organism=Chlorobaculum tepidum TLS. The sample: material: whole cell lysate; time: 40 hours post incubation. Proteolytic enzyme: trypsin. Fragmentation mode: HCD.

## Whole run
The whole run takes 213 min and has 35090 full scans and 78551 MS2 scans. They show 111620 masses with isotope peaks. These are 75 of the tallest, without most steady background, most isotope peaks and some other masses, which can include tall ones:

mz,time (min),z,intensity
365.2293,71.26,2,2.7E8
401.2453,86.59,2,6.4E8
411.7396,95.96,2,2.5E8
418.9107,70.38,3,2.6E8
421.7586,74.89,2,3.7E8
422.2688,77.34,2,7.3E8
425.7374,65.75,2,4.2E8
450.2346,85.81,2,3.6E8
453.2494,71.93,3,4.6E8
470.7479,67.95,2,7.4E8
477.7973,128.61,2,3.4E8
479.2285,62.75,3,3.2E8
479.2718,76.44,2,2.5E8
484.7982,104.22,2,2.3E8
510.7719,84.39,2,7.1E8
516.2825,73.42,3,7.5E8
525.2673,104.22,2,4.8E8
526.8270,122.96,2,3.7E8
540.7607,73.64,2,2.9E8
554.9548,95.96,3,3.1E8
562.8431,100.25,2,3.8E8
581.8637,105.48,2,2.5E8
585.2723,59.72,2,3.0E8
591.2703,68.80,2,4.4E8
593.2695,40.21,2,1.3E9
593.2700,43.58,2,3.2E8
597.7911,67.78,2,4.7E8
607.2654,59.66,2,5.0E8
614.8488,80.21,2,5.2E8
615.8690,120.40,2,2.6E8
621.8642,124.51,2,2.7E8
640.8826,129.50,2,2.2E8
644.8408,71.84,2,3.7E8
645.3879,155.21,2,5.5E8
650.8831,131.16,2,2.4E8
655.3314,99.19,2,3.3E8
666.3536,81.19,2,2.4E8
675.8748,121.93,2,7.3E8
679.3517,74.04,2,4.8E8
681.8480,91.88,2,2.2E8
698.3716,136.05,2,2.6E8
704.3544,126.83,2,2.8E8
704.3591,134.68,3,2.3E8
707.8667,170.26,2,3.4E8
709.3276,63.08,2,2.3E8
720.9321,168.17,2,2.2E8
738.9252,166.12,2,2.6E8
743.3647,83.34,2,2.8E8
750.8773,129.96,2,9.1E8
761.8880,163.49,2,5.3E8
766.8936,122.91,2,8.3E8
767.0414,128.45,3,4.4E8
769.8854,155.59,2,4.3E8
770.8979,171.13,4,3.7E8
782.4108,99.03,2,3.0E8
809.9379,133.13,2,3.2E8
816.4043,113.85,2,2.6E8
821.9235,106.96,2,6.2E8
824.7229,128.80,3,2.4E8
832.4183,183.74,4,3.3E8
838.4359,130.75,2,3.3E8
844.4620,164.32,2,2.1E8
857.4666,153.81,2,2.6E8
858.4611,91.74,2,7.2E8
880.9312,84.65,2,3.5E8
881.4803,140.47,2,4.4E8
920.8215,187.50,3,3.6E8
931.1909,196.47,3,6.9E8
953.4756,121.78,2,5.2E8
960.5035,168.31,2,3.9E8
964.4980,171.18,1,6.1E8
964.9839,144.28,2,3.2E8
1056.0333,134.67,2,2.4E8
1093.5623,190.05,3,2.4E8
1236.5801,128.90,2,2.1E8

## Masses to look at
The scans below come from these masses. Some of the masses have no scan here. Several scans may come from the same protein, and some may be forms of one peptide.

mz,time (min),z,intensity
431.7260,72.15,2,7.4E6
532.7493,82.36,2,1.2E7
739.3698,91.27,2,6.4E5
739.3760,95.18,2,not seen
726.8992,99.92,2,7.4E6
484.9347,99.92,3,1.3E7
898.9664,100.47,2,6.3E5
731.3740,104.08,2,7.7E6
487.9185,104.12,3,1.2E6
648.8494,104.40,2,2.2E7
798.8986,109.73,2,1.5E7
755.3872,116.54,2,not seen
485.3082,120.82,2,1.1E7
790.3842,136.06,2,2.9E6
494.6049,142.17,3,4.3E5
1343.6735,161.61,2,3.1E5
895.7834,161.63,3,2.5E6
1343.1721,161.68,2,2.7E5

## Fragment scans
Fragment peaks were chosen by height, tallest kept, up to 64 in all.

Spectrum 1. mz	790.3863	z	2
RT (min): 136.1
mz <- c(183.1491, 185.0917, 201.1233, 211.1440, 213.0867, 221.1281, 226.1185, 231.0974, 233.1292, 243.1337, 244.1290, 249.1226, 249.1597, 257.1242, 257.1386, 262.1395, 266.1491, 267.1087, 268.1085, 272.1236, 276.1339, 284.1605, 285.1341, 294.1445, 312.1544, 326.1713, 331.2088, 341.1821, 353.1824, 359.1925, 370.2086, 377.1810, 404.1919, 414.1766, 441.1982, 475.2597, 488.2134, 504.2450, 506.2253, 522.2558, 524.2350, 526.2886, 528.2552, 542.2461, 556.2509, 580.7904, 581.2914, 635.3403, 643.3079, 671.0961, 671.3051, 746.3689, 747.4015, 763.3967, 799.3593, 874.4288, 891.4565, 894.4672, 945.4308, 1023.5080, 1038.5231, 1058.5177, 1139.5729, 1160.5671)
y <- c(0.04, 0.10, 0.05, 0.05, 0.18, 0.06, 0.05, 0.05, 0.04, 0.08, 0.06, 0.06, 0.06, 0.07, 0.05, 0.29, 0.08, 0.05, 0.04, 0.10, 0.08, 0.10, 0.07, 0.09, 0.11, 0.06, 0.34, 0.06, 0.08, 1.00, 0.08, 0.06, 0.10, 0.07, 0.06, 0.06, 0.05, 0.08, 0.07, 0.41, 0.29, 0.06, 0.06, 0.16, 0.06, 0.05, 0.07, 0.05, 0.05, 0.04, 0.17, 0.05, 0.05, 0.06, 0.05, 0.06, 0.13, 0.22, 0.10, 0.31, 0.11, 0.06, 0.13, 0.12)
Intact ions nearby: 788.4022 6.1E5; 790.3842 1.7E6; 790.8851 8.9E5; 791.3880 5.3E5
Matched peaks:
m/z 262.1395: y2 +DK
m/z 359.1925: y3 +P
m/z 522.2558: y4 +Y
m/z 635.3403: y5 +L
m/z 763.3967: y6 +Q
m/z 891.4565: y7 +Q
m/z 1038.5231: y8 +F
m/z 1139.5729: y9 +T
m/z 312.1544: b3 +[Gln->pyro-Glu]-QSI
m/z 441.1982: b4 +E
m/z 542.2461: b5 +T
m/z 945.4308: b8 +FQQ
m/z 1058.5177: b9 +L
m/z 244.1290: y2-H2O
m/z 341.1821: y3-H2O
m/z 504.2450: y4-H2O
m/z 746.3689: y6-NH3
m/z 874.4288: y7-NH3
m/z 294.1445: b3-H2O
m/z 524.2350: b5-H2O
m/z 671.3051: b6-H2O
m/z 799.3593: b7-H2O
m/z 284.1605: a3
m/z 185.0917: internal PD-CO
m/z 201.1233: internal SI
m/z 213.0867: internal PD
m/z 221.1281: internal TF-CO
m/z 231.0974: internal ET
m/z 243.1337: internal IE
m/z 249.1226: internal TF
m/z 257.1242: internal QQ
m/z 276.1339: internal FQ
m/z 370.2086: internal QQL
m/z 377.1810: internal TFQ
m/z 404.1919: internal FQQ
m/z 506.2253: internal ETFQ
Match: [Gln->pyro-Glu]-QSIETFQQLYPDK
Confidence: very high
Also possible: none close

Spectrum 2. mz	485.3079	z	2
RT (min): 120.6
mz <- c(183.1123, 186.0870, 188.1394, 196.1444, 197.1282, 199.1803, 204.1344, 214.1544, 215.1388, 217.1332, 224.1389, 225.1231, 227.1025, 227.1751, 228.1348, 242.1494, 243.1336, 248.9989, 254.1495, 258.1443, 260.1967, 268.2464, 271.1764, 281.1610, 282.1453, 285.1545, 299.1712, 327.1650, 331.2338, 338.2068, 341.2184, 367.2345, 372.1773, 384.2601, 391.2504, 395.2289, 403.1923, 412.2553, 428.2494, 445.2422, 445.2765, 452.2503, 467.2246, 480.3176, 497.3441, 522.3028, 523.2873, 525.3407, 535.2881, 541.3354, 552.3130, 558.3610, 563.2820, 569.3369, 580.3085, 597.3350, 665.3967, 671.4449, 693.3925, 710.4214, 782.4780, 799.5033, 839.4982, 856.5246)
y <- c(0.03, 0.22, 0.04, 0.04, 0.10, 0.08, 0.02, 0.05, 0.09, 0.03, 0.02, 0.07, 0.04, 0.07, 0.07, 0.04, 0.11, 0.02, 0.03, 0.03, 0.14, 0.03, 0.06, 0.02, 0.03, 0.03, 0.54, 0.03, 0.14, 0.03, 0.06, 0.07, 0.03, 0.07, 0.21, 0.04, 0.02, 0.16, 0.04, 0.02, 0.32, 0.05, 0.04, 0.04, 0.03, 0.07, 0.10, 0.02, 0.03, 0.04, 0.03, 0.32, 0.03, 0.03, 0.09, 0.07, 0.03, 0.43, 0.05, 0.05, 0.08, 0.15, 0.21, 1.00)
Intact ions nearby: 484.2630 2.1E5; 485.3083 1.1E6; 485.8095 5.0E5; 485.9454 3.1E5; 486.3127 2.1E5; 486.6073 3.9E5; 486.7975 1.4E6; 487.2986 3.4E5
Matched peaks:
m/z 260.1967: y2 +LK
m/z 331.2338: y3 +A
m/z 445.2765: y4 +N
m/z 558.3610: y5 +L
m/z 671.4449: y6 +L
m/z 799.5033: y7 +Q
m/z 856.5246: y8 +G
m/z 299.1712: b3 +IGQ
m/z 412.2553: b4 +L
m/z 525.3407: b5 +L
m/z 710.4214: b7 +NA
m/z 428.2494: y4-NH3
m/z 541.3354: y5-NH3
m/z 782.4780: y7-NH3
m/z 839.4982: y8-NH3
m/z 281.1610: b3-H2O
m/z 282.1453: b3-NH3
m/z 395.2289: b4-NH3
m/z 693.3925: b7-NH3
m/z 271.1764: a3
m/z 384.2601: a4
m/z 497.3441: a5
m/z 186.0870: internal GQ
m/z 199.1803: internal LL-CO
m/z 214.1544: internal QL-CO
m/z 227.1751: internal LL
m/z 228.1348: internal LN
m/z 242.1494: internal QL
m/z 341.2184: internal LLN
Match: IGQLLNALK
Confidence: very high
Also possible: none close

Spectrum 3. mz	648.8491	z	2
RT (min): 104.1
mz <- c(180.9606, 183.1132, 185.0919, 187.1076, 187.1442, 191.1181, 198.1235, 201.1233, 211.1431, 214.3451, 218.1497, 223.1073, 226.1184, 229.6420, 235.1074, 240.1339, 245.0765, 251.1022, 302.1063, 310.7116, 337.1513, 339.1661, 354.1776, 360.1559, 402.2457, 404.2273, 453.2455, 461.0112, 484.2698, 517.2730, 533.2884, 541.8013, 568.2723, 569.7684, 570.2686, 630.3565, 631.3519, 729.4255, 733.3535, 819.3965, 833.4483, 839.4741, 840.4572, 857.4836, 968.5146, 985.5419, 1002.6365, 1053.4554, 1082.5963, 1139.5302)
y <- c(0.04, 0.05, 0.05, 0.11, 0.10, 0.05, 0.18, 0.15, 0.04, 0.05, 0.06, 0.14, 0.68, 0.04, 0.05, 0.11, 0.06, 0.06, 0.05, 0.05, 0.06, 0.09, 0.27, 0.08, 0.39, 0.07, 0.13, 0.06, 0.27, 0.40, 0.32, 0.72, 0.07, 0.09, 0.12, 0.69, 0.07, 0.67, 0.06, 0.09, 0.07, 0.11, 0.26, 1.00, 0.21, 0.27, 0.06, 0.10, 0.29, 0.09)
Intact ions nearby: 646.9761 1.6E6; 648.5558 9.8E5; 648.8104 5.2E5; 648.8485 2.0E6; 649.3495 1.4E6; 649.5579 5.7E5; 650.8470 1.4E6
Matched peaks:
m/z 402.2457: y3 +QVR
m/z 517.2730: y4 +D
m/z 630.3565: y5 +I
m/z 729.4255: y6 +V
m/z 857.4836: y7 +Q
m/z 985.5419: y8 +Q
m/z 1082.5963: y9 +P
m/z 541.8013: y9²⁺
m/z 568.2723: b5
m/z 839.4741: y7-H2O
m/z 840.4572: y7-NH3
m/z 968.5146: y8-NH3
m/z 484.2698: y8-H2O²⁺
m/z 533.2884: y9-NH3²⁺
m/z 187.1076: a2
m/z 198.1235: internal PQ-CO
m/z 226.1184: internal PQ
m/z 354.1776: internal PQQ
m/z 453.2455: internal PQQV
Match: VDPQQVIDQVR
Confidence: very high
Also possible: none close

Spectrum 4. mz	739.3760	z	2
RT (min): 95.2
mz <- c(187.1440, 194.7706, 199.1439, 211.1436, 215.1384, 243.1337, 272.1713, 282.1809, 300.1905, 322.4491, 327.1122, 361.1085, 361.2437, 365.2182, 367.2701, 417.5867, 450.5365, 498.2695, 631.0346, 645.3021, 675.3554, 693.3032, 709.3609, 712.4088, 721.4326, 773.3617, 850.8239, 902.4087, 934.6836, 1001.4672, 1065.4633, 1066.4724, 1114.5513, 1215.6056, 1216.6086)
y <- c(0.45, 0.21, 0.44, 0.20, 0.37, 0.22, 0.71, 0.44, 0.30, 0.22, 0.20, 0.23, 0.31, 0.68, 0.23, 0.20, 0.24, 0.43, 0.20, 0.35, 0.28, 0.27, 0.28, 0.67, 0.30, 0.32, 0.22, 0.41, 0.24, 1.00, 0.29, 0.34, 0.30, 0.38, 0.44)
Matched peaks:
m/z 272.1713: y2 +PR
m/z 498.2695: y4 +PE
m/z 645.3021: y5 +M[Oxidation]
m/z 773.3617: y6 +Q
m/z 902.4087: y7 +E
m/z 1065.4633: y8 +Y
m/z 199.1439: b2 +VV
m/z 300.1905: b3 +T
m/z 709.3609: y6-CH4SO
m/z 1001.4672: y8-CH4SO
m/z 1114.5513: y9-CH4SO
m/z 1215.6056: y10-CH4SO
m/z 282.1809: b3-H2O
m/z 1066.4724: y8 isotope
m/z 1216.6086: y10-CH4SO isotope
Match: VVTLYEQM[Oxidation]PEPR
Confidence: high
Also possible: none close

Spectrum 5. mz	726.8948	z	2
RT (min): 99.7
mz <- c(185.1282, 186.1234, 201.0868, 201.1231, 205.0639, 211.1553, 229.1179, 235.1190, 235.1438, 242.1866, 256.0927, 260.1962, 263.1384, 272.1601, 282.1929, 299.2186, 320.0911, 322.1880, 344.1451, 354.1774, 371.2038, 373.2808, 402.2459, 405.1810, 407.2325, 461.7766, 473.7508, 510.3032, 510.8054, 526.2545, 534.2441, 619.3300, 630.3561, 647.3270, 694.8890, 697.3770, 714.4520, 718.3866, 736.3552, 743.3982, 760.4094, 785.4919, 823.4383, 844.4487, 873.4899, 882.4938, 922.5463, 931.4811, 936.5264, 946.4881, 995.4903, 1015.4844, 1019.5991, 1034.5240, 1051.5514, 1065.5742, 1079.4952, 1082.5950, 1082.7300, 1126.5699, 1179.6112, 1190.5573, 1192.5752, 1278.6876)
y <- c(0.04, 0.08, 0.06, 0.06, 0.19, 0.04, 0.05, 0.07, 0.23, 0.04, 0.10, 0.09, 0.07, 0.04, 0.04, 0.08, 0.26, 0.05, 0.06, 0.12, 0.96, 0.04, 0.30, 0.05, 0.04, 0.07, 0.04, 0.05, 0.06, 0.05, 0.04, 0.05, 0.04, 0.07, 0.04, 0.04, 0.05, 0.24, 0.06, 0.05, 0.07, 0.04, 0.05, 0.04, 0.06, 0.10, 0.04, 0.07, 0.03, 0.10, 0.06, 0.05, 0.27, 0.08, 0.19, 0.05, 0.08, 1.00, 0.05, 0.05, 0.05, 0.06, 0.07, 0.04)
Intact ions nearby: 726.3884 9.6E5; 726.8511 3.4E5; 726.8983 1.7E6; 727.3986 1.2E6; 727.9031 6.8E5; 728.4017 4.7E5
Against scan 3, the neutral mass is about 156.09 Da heavier. The peaks in common include that scan's y3, y5 and y9.
Matched peaks:
m/z 402.2459: y3 +QVR
m/z 630.3561: y5 +ID
m/z 1082.5950: y9
m/z 371.2038: b3 +RVD
m/z 823.4383: b7
m/z 936.5264: b8 +I
m/z 1051.5514: b9 +D
m/z 1179.6112: b10 +Q
m/z 1278.6876: b11 +V
m/z 1065.5742: y9-NH3
m/z 354.1774: b3-NH3
m/z 1034.5240: b9-NH3
m/z 718.3866: parent-NH3²⁺
m/z 201.1231: internal ID-CO
m/z 229.1179: internal ID
Match: RVDPQQVIDQVR
Confidence: high
Also possible: none close
Probable second peptide in the scan: YVEDPLAEEM[Oxidation]LK [z=2] - y2 260.1962, b2 263.1384, y3 407.2325, y6 736.3552, y8 946.4881, y10 1190.5573

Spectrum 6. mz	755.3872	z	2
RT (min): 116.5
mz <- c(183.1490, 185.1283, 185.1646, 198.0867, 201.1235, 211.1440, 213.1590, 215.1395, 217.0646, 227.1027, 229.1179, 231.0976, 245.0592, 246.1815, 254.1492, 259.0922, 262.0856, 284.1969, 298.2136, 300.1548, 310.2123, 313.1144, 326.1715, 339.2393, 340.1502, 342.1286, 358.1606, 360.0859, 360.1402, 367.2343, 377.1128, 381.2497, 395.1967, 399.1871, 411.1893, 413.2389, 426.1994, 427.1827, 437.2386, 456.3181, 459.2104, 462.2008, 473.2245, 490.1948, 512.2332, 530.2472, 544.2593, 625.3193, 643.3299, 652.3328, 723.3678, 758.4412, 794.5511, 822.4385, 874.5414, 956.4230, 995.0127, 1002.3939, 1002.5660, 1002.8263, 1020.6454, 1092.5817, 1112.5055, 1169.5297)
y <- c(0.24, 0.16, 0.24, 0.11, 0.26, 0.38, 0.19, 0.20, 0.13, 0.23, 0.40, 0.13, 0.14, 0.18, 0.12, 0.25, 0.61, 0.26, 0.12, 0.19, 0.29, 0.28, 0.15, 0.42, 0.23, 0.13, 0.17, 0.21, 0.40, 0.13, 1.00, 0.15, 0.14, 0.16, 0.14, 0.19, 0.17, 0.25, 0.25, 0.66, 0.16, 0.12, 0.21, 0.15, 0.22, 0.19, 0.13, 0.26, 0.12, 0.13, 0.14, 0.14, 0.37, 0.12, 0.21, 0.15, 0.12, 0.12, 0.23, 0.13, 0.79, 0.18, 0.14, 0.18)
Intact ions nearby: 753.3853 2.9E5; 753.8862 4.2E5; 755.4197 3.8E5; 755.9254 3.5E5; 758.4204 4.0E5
Matched peaks:
m/z 395.1967: y3 +TM[Oxidation]K
m/z 652.3328: y6 +GTV
m/z 723.3678: y7 +A
m/z 822.4385: y8 +V
m/z 758.4412: y8-CH4SO
m/z 1002.5660: y10-CH4SO
m/z 198.0867: b2-H2O
m/z 313.1144: b3-H2O
m/z 426.1994: b4-H2O
m/z 427.1827: b4-NH3
Match: QSDLMIVAGTVTM[Oxidation]K
Confidence: high
Also possible: none close

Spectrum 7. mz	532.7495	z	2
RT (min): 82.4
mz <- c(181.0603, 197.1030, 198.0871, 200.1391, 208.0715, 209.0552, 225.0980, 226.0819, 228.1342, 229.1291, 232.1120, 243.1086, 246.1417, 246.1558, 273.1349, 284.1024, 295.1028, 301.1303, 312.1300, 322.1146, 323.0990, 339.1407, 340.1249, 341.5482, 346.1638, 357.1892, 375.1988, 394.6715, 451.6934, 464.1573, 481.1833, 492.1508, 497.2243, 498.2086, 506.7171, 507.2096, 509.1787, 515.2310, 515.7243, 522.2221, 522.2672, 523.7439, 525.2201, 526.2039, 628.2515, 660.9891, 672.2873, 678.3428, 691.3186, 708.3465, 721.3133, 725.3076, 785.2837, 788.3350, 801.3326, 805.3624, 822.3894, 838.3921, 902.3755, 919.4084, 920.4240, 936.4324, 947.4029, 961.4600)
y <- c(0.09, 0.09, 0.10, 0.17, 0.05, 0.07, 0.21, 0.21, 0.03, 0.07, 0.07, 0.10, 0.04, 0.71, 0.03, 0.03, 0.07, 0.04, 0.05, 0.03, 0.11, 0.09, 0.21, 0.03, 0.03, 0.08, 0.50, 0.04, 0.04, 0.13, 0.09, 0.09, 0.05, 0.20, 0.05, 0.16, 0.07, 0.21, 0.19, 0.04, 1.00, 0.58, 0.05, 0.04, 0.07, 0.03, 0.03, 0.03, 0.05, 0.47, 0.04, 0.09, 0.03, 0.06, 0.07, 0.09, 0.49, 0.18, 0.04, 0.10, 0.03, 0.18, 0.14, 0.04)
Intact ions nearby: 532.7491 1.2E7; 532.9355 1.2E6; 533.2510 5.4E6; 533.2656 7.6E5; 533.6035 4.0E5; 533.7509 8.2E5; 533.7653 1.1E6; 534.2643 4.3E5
Matched peaks:
m/z 246.1558: y2 +AR
m/z 375.1988: y3 +E
m/z 522.2672: y4 +F
m/z 708.3465: y5 +W
m/z 822.3894: y6 +N
m/z 936.4324: y7 +N
m/z 243.1086: b2 +QN
m/z 229.1291: y2-NH3
m/z 357.1892: y3-H2O
m/z 691.3186: y5-NH3
m/z 346.1638: y5-NH3²⁺
m/z 805.3624: y6-NH3
m/z 919.4084: y7-NH3
m/z 225.0980: b2-H2O
m/z 226.0819: b2-NH3
m/z 339.1407: b3-H2O
m/z 340.1249: b3-NH3
m/z 525.2201: b4-H2O
m/z 526.2039: b4-NH3
m/z 672.2873: b5-H2O
m/z 801.3326: b6-H2O
m/z 523.7439: parent-H2O²⁺
m/z 273.1349: internal NW-CO
m/z 301.1303: internal NW
Match: QNNWFEAR
Confidence: very high
Also possible: none close

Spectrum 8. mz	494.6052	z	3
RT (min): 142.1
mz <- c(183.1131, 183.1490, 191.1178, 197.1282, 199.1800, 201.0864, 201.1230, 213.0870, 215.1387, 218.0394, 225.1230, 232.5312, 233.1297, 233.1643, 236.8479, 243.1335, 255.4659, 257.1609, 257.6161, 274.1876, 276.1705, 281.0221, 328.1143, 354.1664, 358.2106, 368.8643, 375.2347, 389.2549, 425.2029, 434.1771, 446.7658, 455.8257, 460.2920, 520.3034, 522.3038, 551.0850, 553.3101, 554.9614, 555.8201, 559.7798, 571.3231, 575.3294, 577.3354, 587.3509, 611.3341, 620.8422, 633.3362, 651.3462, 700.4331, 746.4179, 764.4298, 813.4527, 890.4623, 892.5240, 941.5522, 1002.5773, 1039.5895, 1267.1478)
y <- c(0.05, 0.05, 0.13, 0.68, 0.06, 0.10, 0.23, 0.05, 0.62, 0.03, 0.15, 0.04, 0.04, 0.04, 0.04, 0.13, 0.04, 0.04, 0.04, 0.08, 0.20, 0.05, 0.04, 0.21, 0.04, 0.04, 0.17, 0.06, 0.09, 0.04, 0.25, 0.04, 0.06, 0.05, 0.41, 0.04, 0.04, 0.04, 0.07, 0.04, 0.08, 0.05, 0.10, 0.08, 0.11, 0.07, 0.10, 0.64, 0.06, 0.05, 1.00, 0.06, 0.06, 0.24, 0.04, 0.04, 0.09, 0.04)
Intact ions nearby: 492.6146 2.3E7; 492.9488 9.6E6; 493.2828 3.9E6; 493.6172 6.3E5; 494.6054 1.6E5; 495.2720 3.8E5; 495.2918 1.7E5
Matched peaks:
m/z 274.1876: y2 +VR
m/z 375.2347: y3 +T
m/z 522.3038: y4 +F
m/z 651.3462: y5 +E
m/z 764.4298: y6 +L
m/z 892.5240: y7 +K
m/z 446.7658: y7²⁺
m/z 1039.5895: y8 +F
m/z 520.3034: y8²⁺
m/z 555.8201: y9²⁺ +A
m/z 243.1335: b2 +EL
m/z 257.1609: y2-NH3
m/z 358.2106: y3-NH3
m/z 633.3362: y5-H2O
m/z 746.4179: y6-H2O
m/z 611.3341: y10-H2O²⁺
m/z 225.1230: b2-H2O
m/z 354.1664: b3-H2O
m/z 425.2029: b4-H2O
m/z 813.4527: b7-H2O
m/z 215.1387: a2
m/z 183.1131: internal TV-H2O
m/z 201.0864: internal EA
m/z 201.1230: internal TV
m/z 276.1705: internal FK
m/z 389.2549: internal FKL
m/z 460.2920: internal AFKL
Match: ELEAFKLEFTVR
Confidence: very high
Also possible: none close

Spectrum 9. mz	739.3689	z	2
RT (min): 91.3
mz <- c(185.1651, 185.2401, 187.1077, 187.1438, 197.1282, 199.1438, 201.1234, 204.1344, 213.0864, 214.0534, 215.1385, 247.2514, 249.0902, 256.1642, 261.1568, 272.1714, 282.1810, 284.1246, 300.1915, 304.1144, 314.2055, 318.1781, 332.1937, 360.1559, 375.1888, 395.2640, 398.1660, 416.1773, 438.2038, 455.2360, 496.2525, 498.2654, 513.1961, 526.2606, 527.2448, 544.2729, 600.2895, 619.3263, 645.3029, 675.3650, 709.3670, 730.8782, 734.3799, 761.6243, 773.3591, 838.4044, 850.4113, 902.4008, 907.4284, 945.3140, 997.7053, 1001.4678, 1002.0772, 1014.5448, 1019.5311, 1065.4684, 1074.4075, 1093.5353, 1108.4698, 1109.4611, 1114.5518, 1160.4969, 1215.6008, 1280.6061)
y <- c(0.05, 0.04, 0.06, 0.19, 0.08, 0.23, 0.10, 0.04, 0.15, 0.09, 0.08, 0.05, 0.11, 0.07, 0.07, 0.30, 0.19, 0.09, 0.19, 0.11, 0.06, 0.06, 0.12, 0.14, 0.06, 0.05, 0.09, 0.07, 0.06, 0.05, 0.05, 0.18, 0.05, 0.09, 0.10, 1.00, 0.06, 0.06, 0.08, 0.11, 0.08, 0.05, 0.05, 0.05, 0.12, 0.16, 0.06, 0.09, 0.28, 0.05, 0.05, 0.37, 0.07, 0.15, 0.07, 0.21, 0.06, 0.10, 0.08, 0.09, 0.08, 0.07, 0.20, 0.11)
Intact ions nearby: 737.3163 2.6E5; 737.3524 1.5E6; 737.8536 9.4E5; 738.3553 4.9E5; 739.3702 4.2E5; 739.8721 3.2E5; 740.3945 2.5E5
Same precursor as scan 4, but 4 min earlier. Shared peaks include that scan's b2, b3, y2, y4, y5, y6, y7 and y8.
Matched peaks:
m/z 272.1714: y2 +PR
m/z 498.2654: y4 +PE
m/z 645.3029: y5 +M[Oxidation]
m/z 773.3591: y6 +Q
m/z 902.4008: y7 +E
m/z 1065.4684: y8 +Y
m/z 199.1438: b2 +VV
m/z 300.1915: b3 +T
m/z 838.4044: y7-CH4SO
m/z 1001.4678: y8-CH4SO
m/z 1114.5518: y9-CH4SO
m/z 1215.6008: y10-CH4SO
m/z 282.1810: b3-H2O
m/z 395.2640: b4-H2O
m/z 314.2055: internal VTL
Match: VVTLYEQM[Oxidation]PEPR
Confidence: very high
Also possible: none close

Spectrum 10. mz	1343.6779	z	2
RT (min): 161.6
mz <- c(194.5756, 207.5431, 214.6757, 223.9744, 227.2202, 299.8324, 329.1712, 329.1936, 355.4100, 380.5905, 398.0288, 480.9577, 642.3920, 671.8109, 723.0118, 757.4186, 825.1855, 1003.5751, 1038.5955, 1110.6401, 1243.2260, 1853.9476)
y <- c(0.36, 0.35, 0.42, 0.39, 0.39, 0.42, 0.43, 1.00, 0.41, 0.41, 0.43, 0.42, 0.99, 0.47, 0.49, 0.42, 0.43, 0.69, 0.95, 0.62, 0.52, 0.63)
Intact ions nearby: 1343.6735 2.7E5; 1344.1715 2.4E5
Matched peaks:
m/z 329.1936: y3 +PGR
m/z 642.3920: y6 +LSL
m/z 757.4186: y7 +D
m/z 1038.5955: y10 +PAL
Match: VADAESLFAQNAETEAPALDLSLPGR as its M+1 isotope
Confidence: low
Also possible: none close

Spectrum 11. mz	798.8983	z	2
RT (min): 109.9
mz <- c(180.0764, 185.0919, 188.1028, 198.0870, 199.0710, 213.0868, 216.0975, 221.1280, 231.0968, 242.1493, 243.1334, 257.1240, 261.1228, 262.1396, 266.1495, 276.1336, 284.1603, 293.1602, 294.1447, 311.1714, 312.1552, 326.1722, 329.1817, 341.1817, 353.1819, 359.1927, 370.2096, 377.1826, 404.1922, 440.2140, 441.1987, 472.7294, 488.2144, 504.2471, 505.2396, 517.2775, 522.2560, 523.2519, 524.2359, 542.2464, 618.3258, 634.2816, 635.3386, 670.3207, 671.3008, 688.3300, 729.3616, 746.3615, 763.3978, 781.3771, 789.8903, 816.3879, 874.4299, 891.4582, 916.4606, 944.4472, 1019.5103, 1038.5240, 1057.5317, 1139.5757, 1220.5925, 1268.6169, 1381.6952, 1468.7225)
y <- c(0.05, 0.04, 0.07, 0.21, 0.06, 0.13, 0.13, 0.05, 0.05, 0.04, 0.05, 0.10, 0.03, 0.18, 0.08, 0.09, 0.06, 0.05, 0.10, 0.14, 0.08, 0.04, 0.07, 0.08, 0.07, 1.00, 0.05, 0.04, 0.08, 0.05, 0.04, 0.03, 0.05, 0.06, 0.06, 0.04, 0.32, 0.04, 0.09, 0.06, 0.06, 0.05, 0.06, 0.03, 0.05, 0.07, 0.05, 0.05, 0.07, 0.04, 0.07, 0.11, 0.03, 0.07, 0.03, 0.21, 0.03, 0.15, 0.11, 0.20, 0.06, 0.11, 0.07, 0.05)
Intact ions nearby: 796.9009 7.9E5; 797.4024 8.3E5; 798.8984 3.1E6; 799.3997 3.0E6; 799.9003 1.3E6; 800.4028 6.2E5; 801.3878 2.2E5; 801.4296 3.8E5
Relative to scan 1, this peptide measures about 17.02 Da heavier. Recurring here: that scan's y2, y3, y4, y5, y6, y7, y8 and y9. Shifted by that mass: scan 1's b3 to 329.1817.
Matched peaks:
m/z 262.1396: y2 +DK
m/z 359.1927: y3 +P
m/z 522.2560: y4 +Y
m/z 635.3386: y5 +L
m/z 763.3978: y6 +Q
m/z 891.4582: y7 +Q
m/z 1038.5240: y8 +F
m/z 1139.5757: y9 +T
m/z 1268.6169: y10 +E
m/z 1381.6952: y11 +I
m/z 1468.7225: y12 +S
m/z 216.0975: b2 +QS
m/z 329.1817: b3 +I
m/z 341.1817: y3-H2O
m/z 504.2471: y4-H2O
m/z 874.4299: y7-NH3
m/z 198.0870: b2-H2O
m/z 199.0710: b2-NH3
m/z 311.1714: b3-H2O
m/z 312.1552: b3-NH3
m/z 440.2140: b4-H2O
m/z 441.1987: b4-NH3
m/z 542.2464: b5-NH3
m/z 688.3300: b6-H2O
m/z 816.3879: b7-H2O
m/z 944.4472: b8-H2O
m/z 1057.5317: b9-H2O
m/z 1220.5925: b10-H2O
m/z 188.1028: a2
m/z 789.8903: parent-H2O²⁺
m/z 185.0919: internal PD-CO
m/z 213.0868: internal PD
m/z 231.0968: internal ET
m/z 242.1493: internal QL
m/z 243.1334: internal IE
m/z 257.1240: internal QQ
m/z 261.1228: internal YP
m/z 276.1336: internal FQ
m/z 370.2096: internal QQL
m/z 377.1826: internal TFQ
m/z 404.1922: internal FQQ
m/z 505.2396: internal TFQQ
m/z 517.2775: internal FQQL
Match: QSIETFQQLYPDK
Confidence: very high
Also possible: none close

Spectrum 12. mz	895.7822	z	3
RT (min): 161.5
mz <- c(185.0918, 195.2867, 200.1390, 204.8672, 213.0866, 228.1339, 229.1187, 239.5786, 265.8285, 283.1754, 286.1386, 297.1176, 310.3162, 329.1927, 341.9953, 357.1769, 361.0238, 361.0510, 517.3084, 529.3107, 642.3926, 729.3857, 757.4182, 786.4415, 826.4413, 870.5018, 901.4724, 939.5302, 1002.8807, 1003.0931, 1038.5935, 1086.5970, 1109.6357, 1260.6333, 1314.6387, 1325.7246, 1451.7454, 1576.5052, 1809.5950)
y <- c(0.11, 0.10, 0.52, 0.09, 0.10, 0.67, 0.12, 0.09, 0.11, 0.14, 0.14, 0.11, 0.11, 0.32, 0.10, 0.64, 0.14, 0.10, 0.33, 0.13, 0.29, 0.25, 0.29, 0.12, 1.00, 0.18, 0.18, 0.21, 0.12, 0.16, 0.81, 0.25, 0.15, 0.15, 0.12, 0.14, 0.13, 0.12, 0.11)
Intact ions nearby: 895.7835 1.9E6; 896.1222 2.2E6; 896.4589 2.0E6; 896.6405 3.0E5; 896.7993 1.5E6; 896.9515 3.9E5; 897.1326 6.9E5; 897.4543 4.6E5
Matched peaks:
m/z 329.1927: y3 +PGR
m/z 529.3107: y5 +SL
m/z 642.3926: y6 +L
m/z 757.4182: y7 +D
m/z 870.5018: y8 +L
m/z 1038.5935: y10 +PA
m/z 1109.6357: y11 +A
m/z 286.1386: b3 +VAD
m/z 357.1769: b4 +A
m/z 1451.7454: y14-NH3
Match: VADAESLFAQNAETEAPALDLSLPGR
Confidence: high
Also possible: none close
Probable second peptide in the scan: NIELPEPGKYGVGM[Oxidation]VFLPPDLTQR [z=3] - b2 228.1339, y4 517.3084, y6 729.3857, y7 826.4413, y8 939.5302, y9 1086.5970

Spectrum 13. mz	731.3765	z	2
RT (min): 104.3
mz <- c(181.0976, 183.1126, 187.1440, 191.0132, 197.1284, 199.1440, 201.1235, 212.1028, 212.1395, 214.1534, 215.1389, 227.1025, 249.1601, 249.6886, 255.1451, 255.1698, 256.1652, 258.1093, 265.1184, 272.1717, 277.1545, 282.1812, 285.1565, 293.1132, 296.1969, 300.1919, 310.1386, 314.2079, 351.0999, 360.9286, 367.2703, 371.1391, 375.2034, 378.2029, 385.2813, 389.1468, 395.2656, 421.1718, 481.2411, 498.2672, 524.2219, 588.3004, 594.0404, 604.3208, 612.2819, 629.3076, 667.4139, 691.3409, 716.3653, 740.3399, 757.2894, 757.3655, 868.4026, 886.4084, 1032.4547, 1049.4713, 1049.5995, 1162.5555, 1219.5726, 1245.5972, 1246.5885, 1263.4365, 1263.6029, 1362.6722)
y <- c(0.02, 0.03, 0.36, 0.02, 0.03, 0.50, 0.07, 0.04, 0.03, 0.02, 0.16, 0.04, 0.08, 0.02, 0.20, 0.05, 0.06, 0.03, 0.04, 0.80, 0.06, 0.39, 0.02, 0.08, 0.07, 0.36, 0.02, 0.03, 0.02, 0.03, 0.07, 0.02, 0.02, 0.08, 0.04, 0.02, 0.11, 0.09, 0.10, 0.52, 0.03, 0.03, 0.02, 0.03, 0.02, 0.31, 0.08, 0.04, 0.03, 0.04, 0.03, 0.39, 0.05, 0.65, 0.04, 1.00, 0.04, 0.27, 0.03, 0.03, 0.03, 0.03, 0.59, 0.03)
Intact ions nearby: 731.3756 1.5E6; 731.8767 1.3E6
Compared with scan 9, the neutral mass is about 15.98 Da lighter. Recurring here: that scan's b2, b3, y2 and y4. Moved by the same mass: that scan's y5 to 629.3076, y6 to 757.3655, y7 to 886.4084, y8 to 1049.4713.
Matched peaks:
m/z 272.1717: y2 +PR
m/z 498.2672: y4 +PE
m/z 629.3076: y5 +M
m/z 757.3655: y6 +Q
m/z 886.4084: y7 +E
m/z 1049.4713: y8 +Y
m/z 1162.5555: y9 +L
m/z 1263.6029: y10 +T
m/z 1362.6722: y11 +V
m/z 199.1440: b2 +VV
m/z 300.1919: b3 +T
m/z 255.1451: y2-NH3
m/z 481.2411: y4-NH3
m/z 612.2819: y5-NH3
m/z 740.3399: y6-NH3
m/z 868.4026: y7-H2O
m/z 1032.4547: y8-NH3
m/z 1245.5972: y10-H2O
m/z 282.1812: b3-H2O
m/z 395.2656: b4-H2O
m/z 183.1126: internal VT-H2O
m/z 187.1440: internal TL-CO
m/z 197.1284: internal TL-H2O
m/z 201.1235: internal VT
m/z 215.1389: internal TL
m/z 227.1025: internal PE
m/z 249.1601: internal LY-CO
m/z 258.1093: internal EQ
m/z 265.1184: internal YE-CO
m/z 277.1545: internal LY
m/z 293.1132: internal YE
m/z 296.1969: internal VTL-H2O
m/z 314.2079: internal VTL
m/z 371.1391: internal EQM-H2O
m/z 378.2029: internal TLY
m/z 389.1468: internal EQM
m/z 421.1718: internal YEQ
Match: VVTLYEQMPEPR
Confidence: very high
Also possible: none close

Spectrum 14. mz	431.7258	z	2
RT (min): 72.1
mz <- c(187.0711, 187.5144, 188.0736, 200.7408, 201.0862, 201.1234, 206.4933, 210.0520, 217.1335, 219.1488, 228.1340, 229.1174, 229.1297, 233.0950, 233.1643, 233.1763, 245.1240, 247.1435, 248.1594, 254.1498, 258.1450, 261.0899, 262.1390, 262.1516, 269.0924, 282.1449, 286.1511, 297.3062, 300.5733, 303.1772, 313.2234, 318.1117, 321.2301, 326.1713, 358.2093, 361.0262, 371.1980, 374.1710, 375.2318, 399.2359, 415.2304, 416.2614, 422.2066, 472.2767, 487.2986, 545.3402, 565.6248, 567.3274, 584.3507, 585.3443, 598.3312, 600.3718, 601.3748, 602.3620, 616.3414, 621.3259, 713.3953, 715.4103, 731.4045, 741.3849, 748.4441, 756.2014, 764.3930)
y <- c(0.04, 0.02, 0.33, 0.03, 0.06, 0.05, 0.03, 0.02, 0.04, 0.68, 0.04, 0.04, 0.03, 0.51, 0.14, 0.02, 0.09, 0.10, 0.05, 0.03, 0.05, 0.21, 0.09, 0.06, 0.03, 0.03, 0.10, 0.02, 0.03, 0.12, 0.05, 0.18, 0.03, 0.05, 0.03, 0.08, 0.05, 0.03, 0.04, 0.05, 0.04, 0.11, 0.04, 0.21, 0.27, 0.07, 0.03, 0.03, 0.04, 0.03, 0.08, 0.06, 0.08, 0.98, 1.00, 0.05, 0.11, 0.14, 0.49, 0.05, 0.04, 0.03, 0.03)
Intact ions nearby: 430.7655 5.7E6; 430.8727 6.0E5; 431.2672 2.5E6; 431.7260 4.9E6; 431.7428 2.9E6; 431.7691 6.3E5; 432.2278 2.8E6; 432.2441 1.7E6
Matched peaks:
m/z 262.1516: y2 +SR
m/z 375.2318: y3 +I
m/z 545.3402: y5 +LG
m/z 602.3620: y6 +G
m/z 731.4045: y7 +E
m/z 261.0899: b2 +ME
m/z 318.1117: b3 +G
m/z 245.1240: y2-NH3
m/z 358.2093: y3-NH3
m/z 415.2304: y4-NH3
m/z 584.3507: y6-H2O
m/z 713.3953: y7-H2O
m/z 233.0950: a2
m/z 228.1340: internal GLG
m/z 258.1450: internal GIS
Match: MEGLGISR
Confidence: very high
Also possible: none close
Probable second peptide in the scan: FVEALGAR [z=2] - b2 247.1435, y3 303.1772, y4 416.2614, y5 487.2986, y6 616.3414, y7 715.4103

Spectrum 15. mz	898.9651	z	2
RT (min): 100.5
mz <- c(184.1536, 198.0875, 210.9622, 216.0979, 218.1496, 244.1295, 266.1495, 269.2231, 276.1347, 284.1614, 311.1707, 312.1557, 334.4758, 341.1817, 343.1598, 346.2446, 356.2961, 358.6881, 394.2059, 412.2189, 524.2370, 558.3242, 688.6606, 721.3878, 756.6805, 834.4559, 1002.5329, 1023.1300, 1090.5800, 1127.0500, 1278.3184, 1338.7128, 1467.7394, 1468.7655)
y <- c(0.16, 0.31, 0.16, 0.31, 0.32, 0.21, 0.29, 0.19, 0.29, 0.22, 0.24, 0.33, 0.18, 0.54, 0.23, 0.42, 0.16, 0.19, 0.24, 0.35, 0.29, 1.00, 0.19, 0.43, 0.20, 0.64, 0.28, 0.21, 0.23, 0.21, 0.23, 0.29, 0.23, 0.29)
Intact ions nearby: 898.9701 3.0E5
Matched peaks:
m/z 218.1496: y2 +AK
m/z 346.2446: y3 +K
m/z 558.3242: y5 +PD
m/z 721.3878: y6 +Y
m/z 1090.5800: y9 +QQL
m/z 1338.7128: y11 +TF
m/z 1467.7394: y12 +E
m/z 216.0979: b2 +QS
m/z 198.0875: b2-H2O
m/z 311.1707: b3-H2O
m/z 312.1557: b3-NH3
m/z 244.1295: internal DK
m/z 276.1347: internal FQ
m/z 341.1817: internal PDK
m/z 412.2189: internal PDKA
Match: QSIETFQQLYPDKAK as its M+1 isotope
Confidence: very high
Also possible: none close

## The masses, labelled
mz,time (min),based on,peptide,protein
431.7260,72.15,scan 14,MEGLGISR,nuoB
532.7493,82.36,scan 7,QNNWFEAR,Outer membrane lipoprotein BamD-like domain-containing protein (Q8KGF1)
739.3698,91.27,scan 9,VVTLYEQM[Oxidation]PEPR,nuoB
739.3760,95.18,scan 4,VVTLYEQM[Oxidation]PEPR,nuoB
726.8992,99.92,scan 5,RVDPQQVIDQVR,nuoB
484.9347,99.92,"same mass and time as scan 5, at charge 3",RVDPQQVIDQVR,nuoB
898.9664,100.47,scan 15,QSIETFQQLYPDKAK as its M+1 isotope,Outer membrane lipoprotein BamD-like domain-containing protein (Q8KGF1)
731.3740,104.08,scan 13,VVTLYEQMPEPR,nuoB
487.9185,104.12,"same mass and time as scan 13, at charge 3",VVTLYEQMPEPR,nuoB
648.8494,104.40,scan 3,VDPQQVIDQVR,nuoB
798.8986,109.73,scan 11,QSIETFQQLYPDK,Outer membrane lipoprotein BamD-like domain-containing protein (Q8KGF1)
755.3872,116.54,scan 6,QSDLMIVAGTVTM[Oxidation]K,nuoB
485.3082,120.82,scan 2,IGQLLNALK,pheS
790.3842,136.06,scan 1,[Gln->pyro-Glu]-QSIETFQQLYPDK,Outer membrane lipoprotein BamD-like domain-containing protein (Q8KGF1)
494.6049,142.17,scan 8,ELEAFKLEFTVR,pheS
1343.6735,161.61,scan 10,VADAESLFAQNAETEAPALDLSLPGR as its M+1 isotope (uncertain),"pheS, if the peptide is right"
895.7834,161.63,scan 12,VADAESLFAQNAETEAPALDLSLPGR,pheS
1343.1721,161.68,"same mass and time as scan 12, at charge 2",VADAESLFAQNAETEAPALDLSLPGR,pheS

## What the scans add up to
- Scans 1, 7, 11 and 15: 3 peptides of Outer membrane lipoprotein BamD-like domain-containing protein (CT0017, Q8KGF1). These scans cover residues 337-359 of its 382 residues.
- Scans 2, 8 and 12: 3 peptides of Phenylalanine--tRNA ligase alpha subunit (pheS, Q8KAM6). These scans cover residues 22-33, 55-63 and 70-95 of its 341 residues. Scan 10 may belong here too.
- Scans 3, 4, 5, 6, 9, 13 and 14: 5 peptides of NADH-quinone oxidoreductase subunit B (nuoB, Q8KEC2). These scans cover residues 67-80, 85-96, 155-162 and 173-184 of its 189 residues.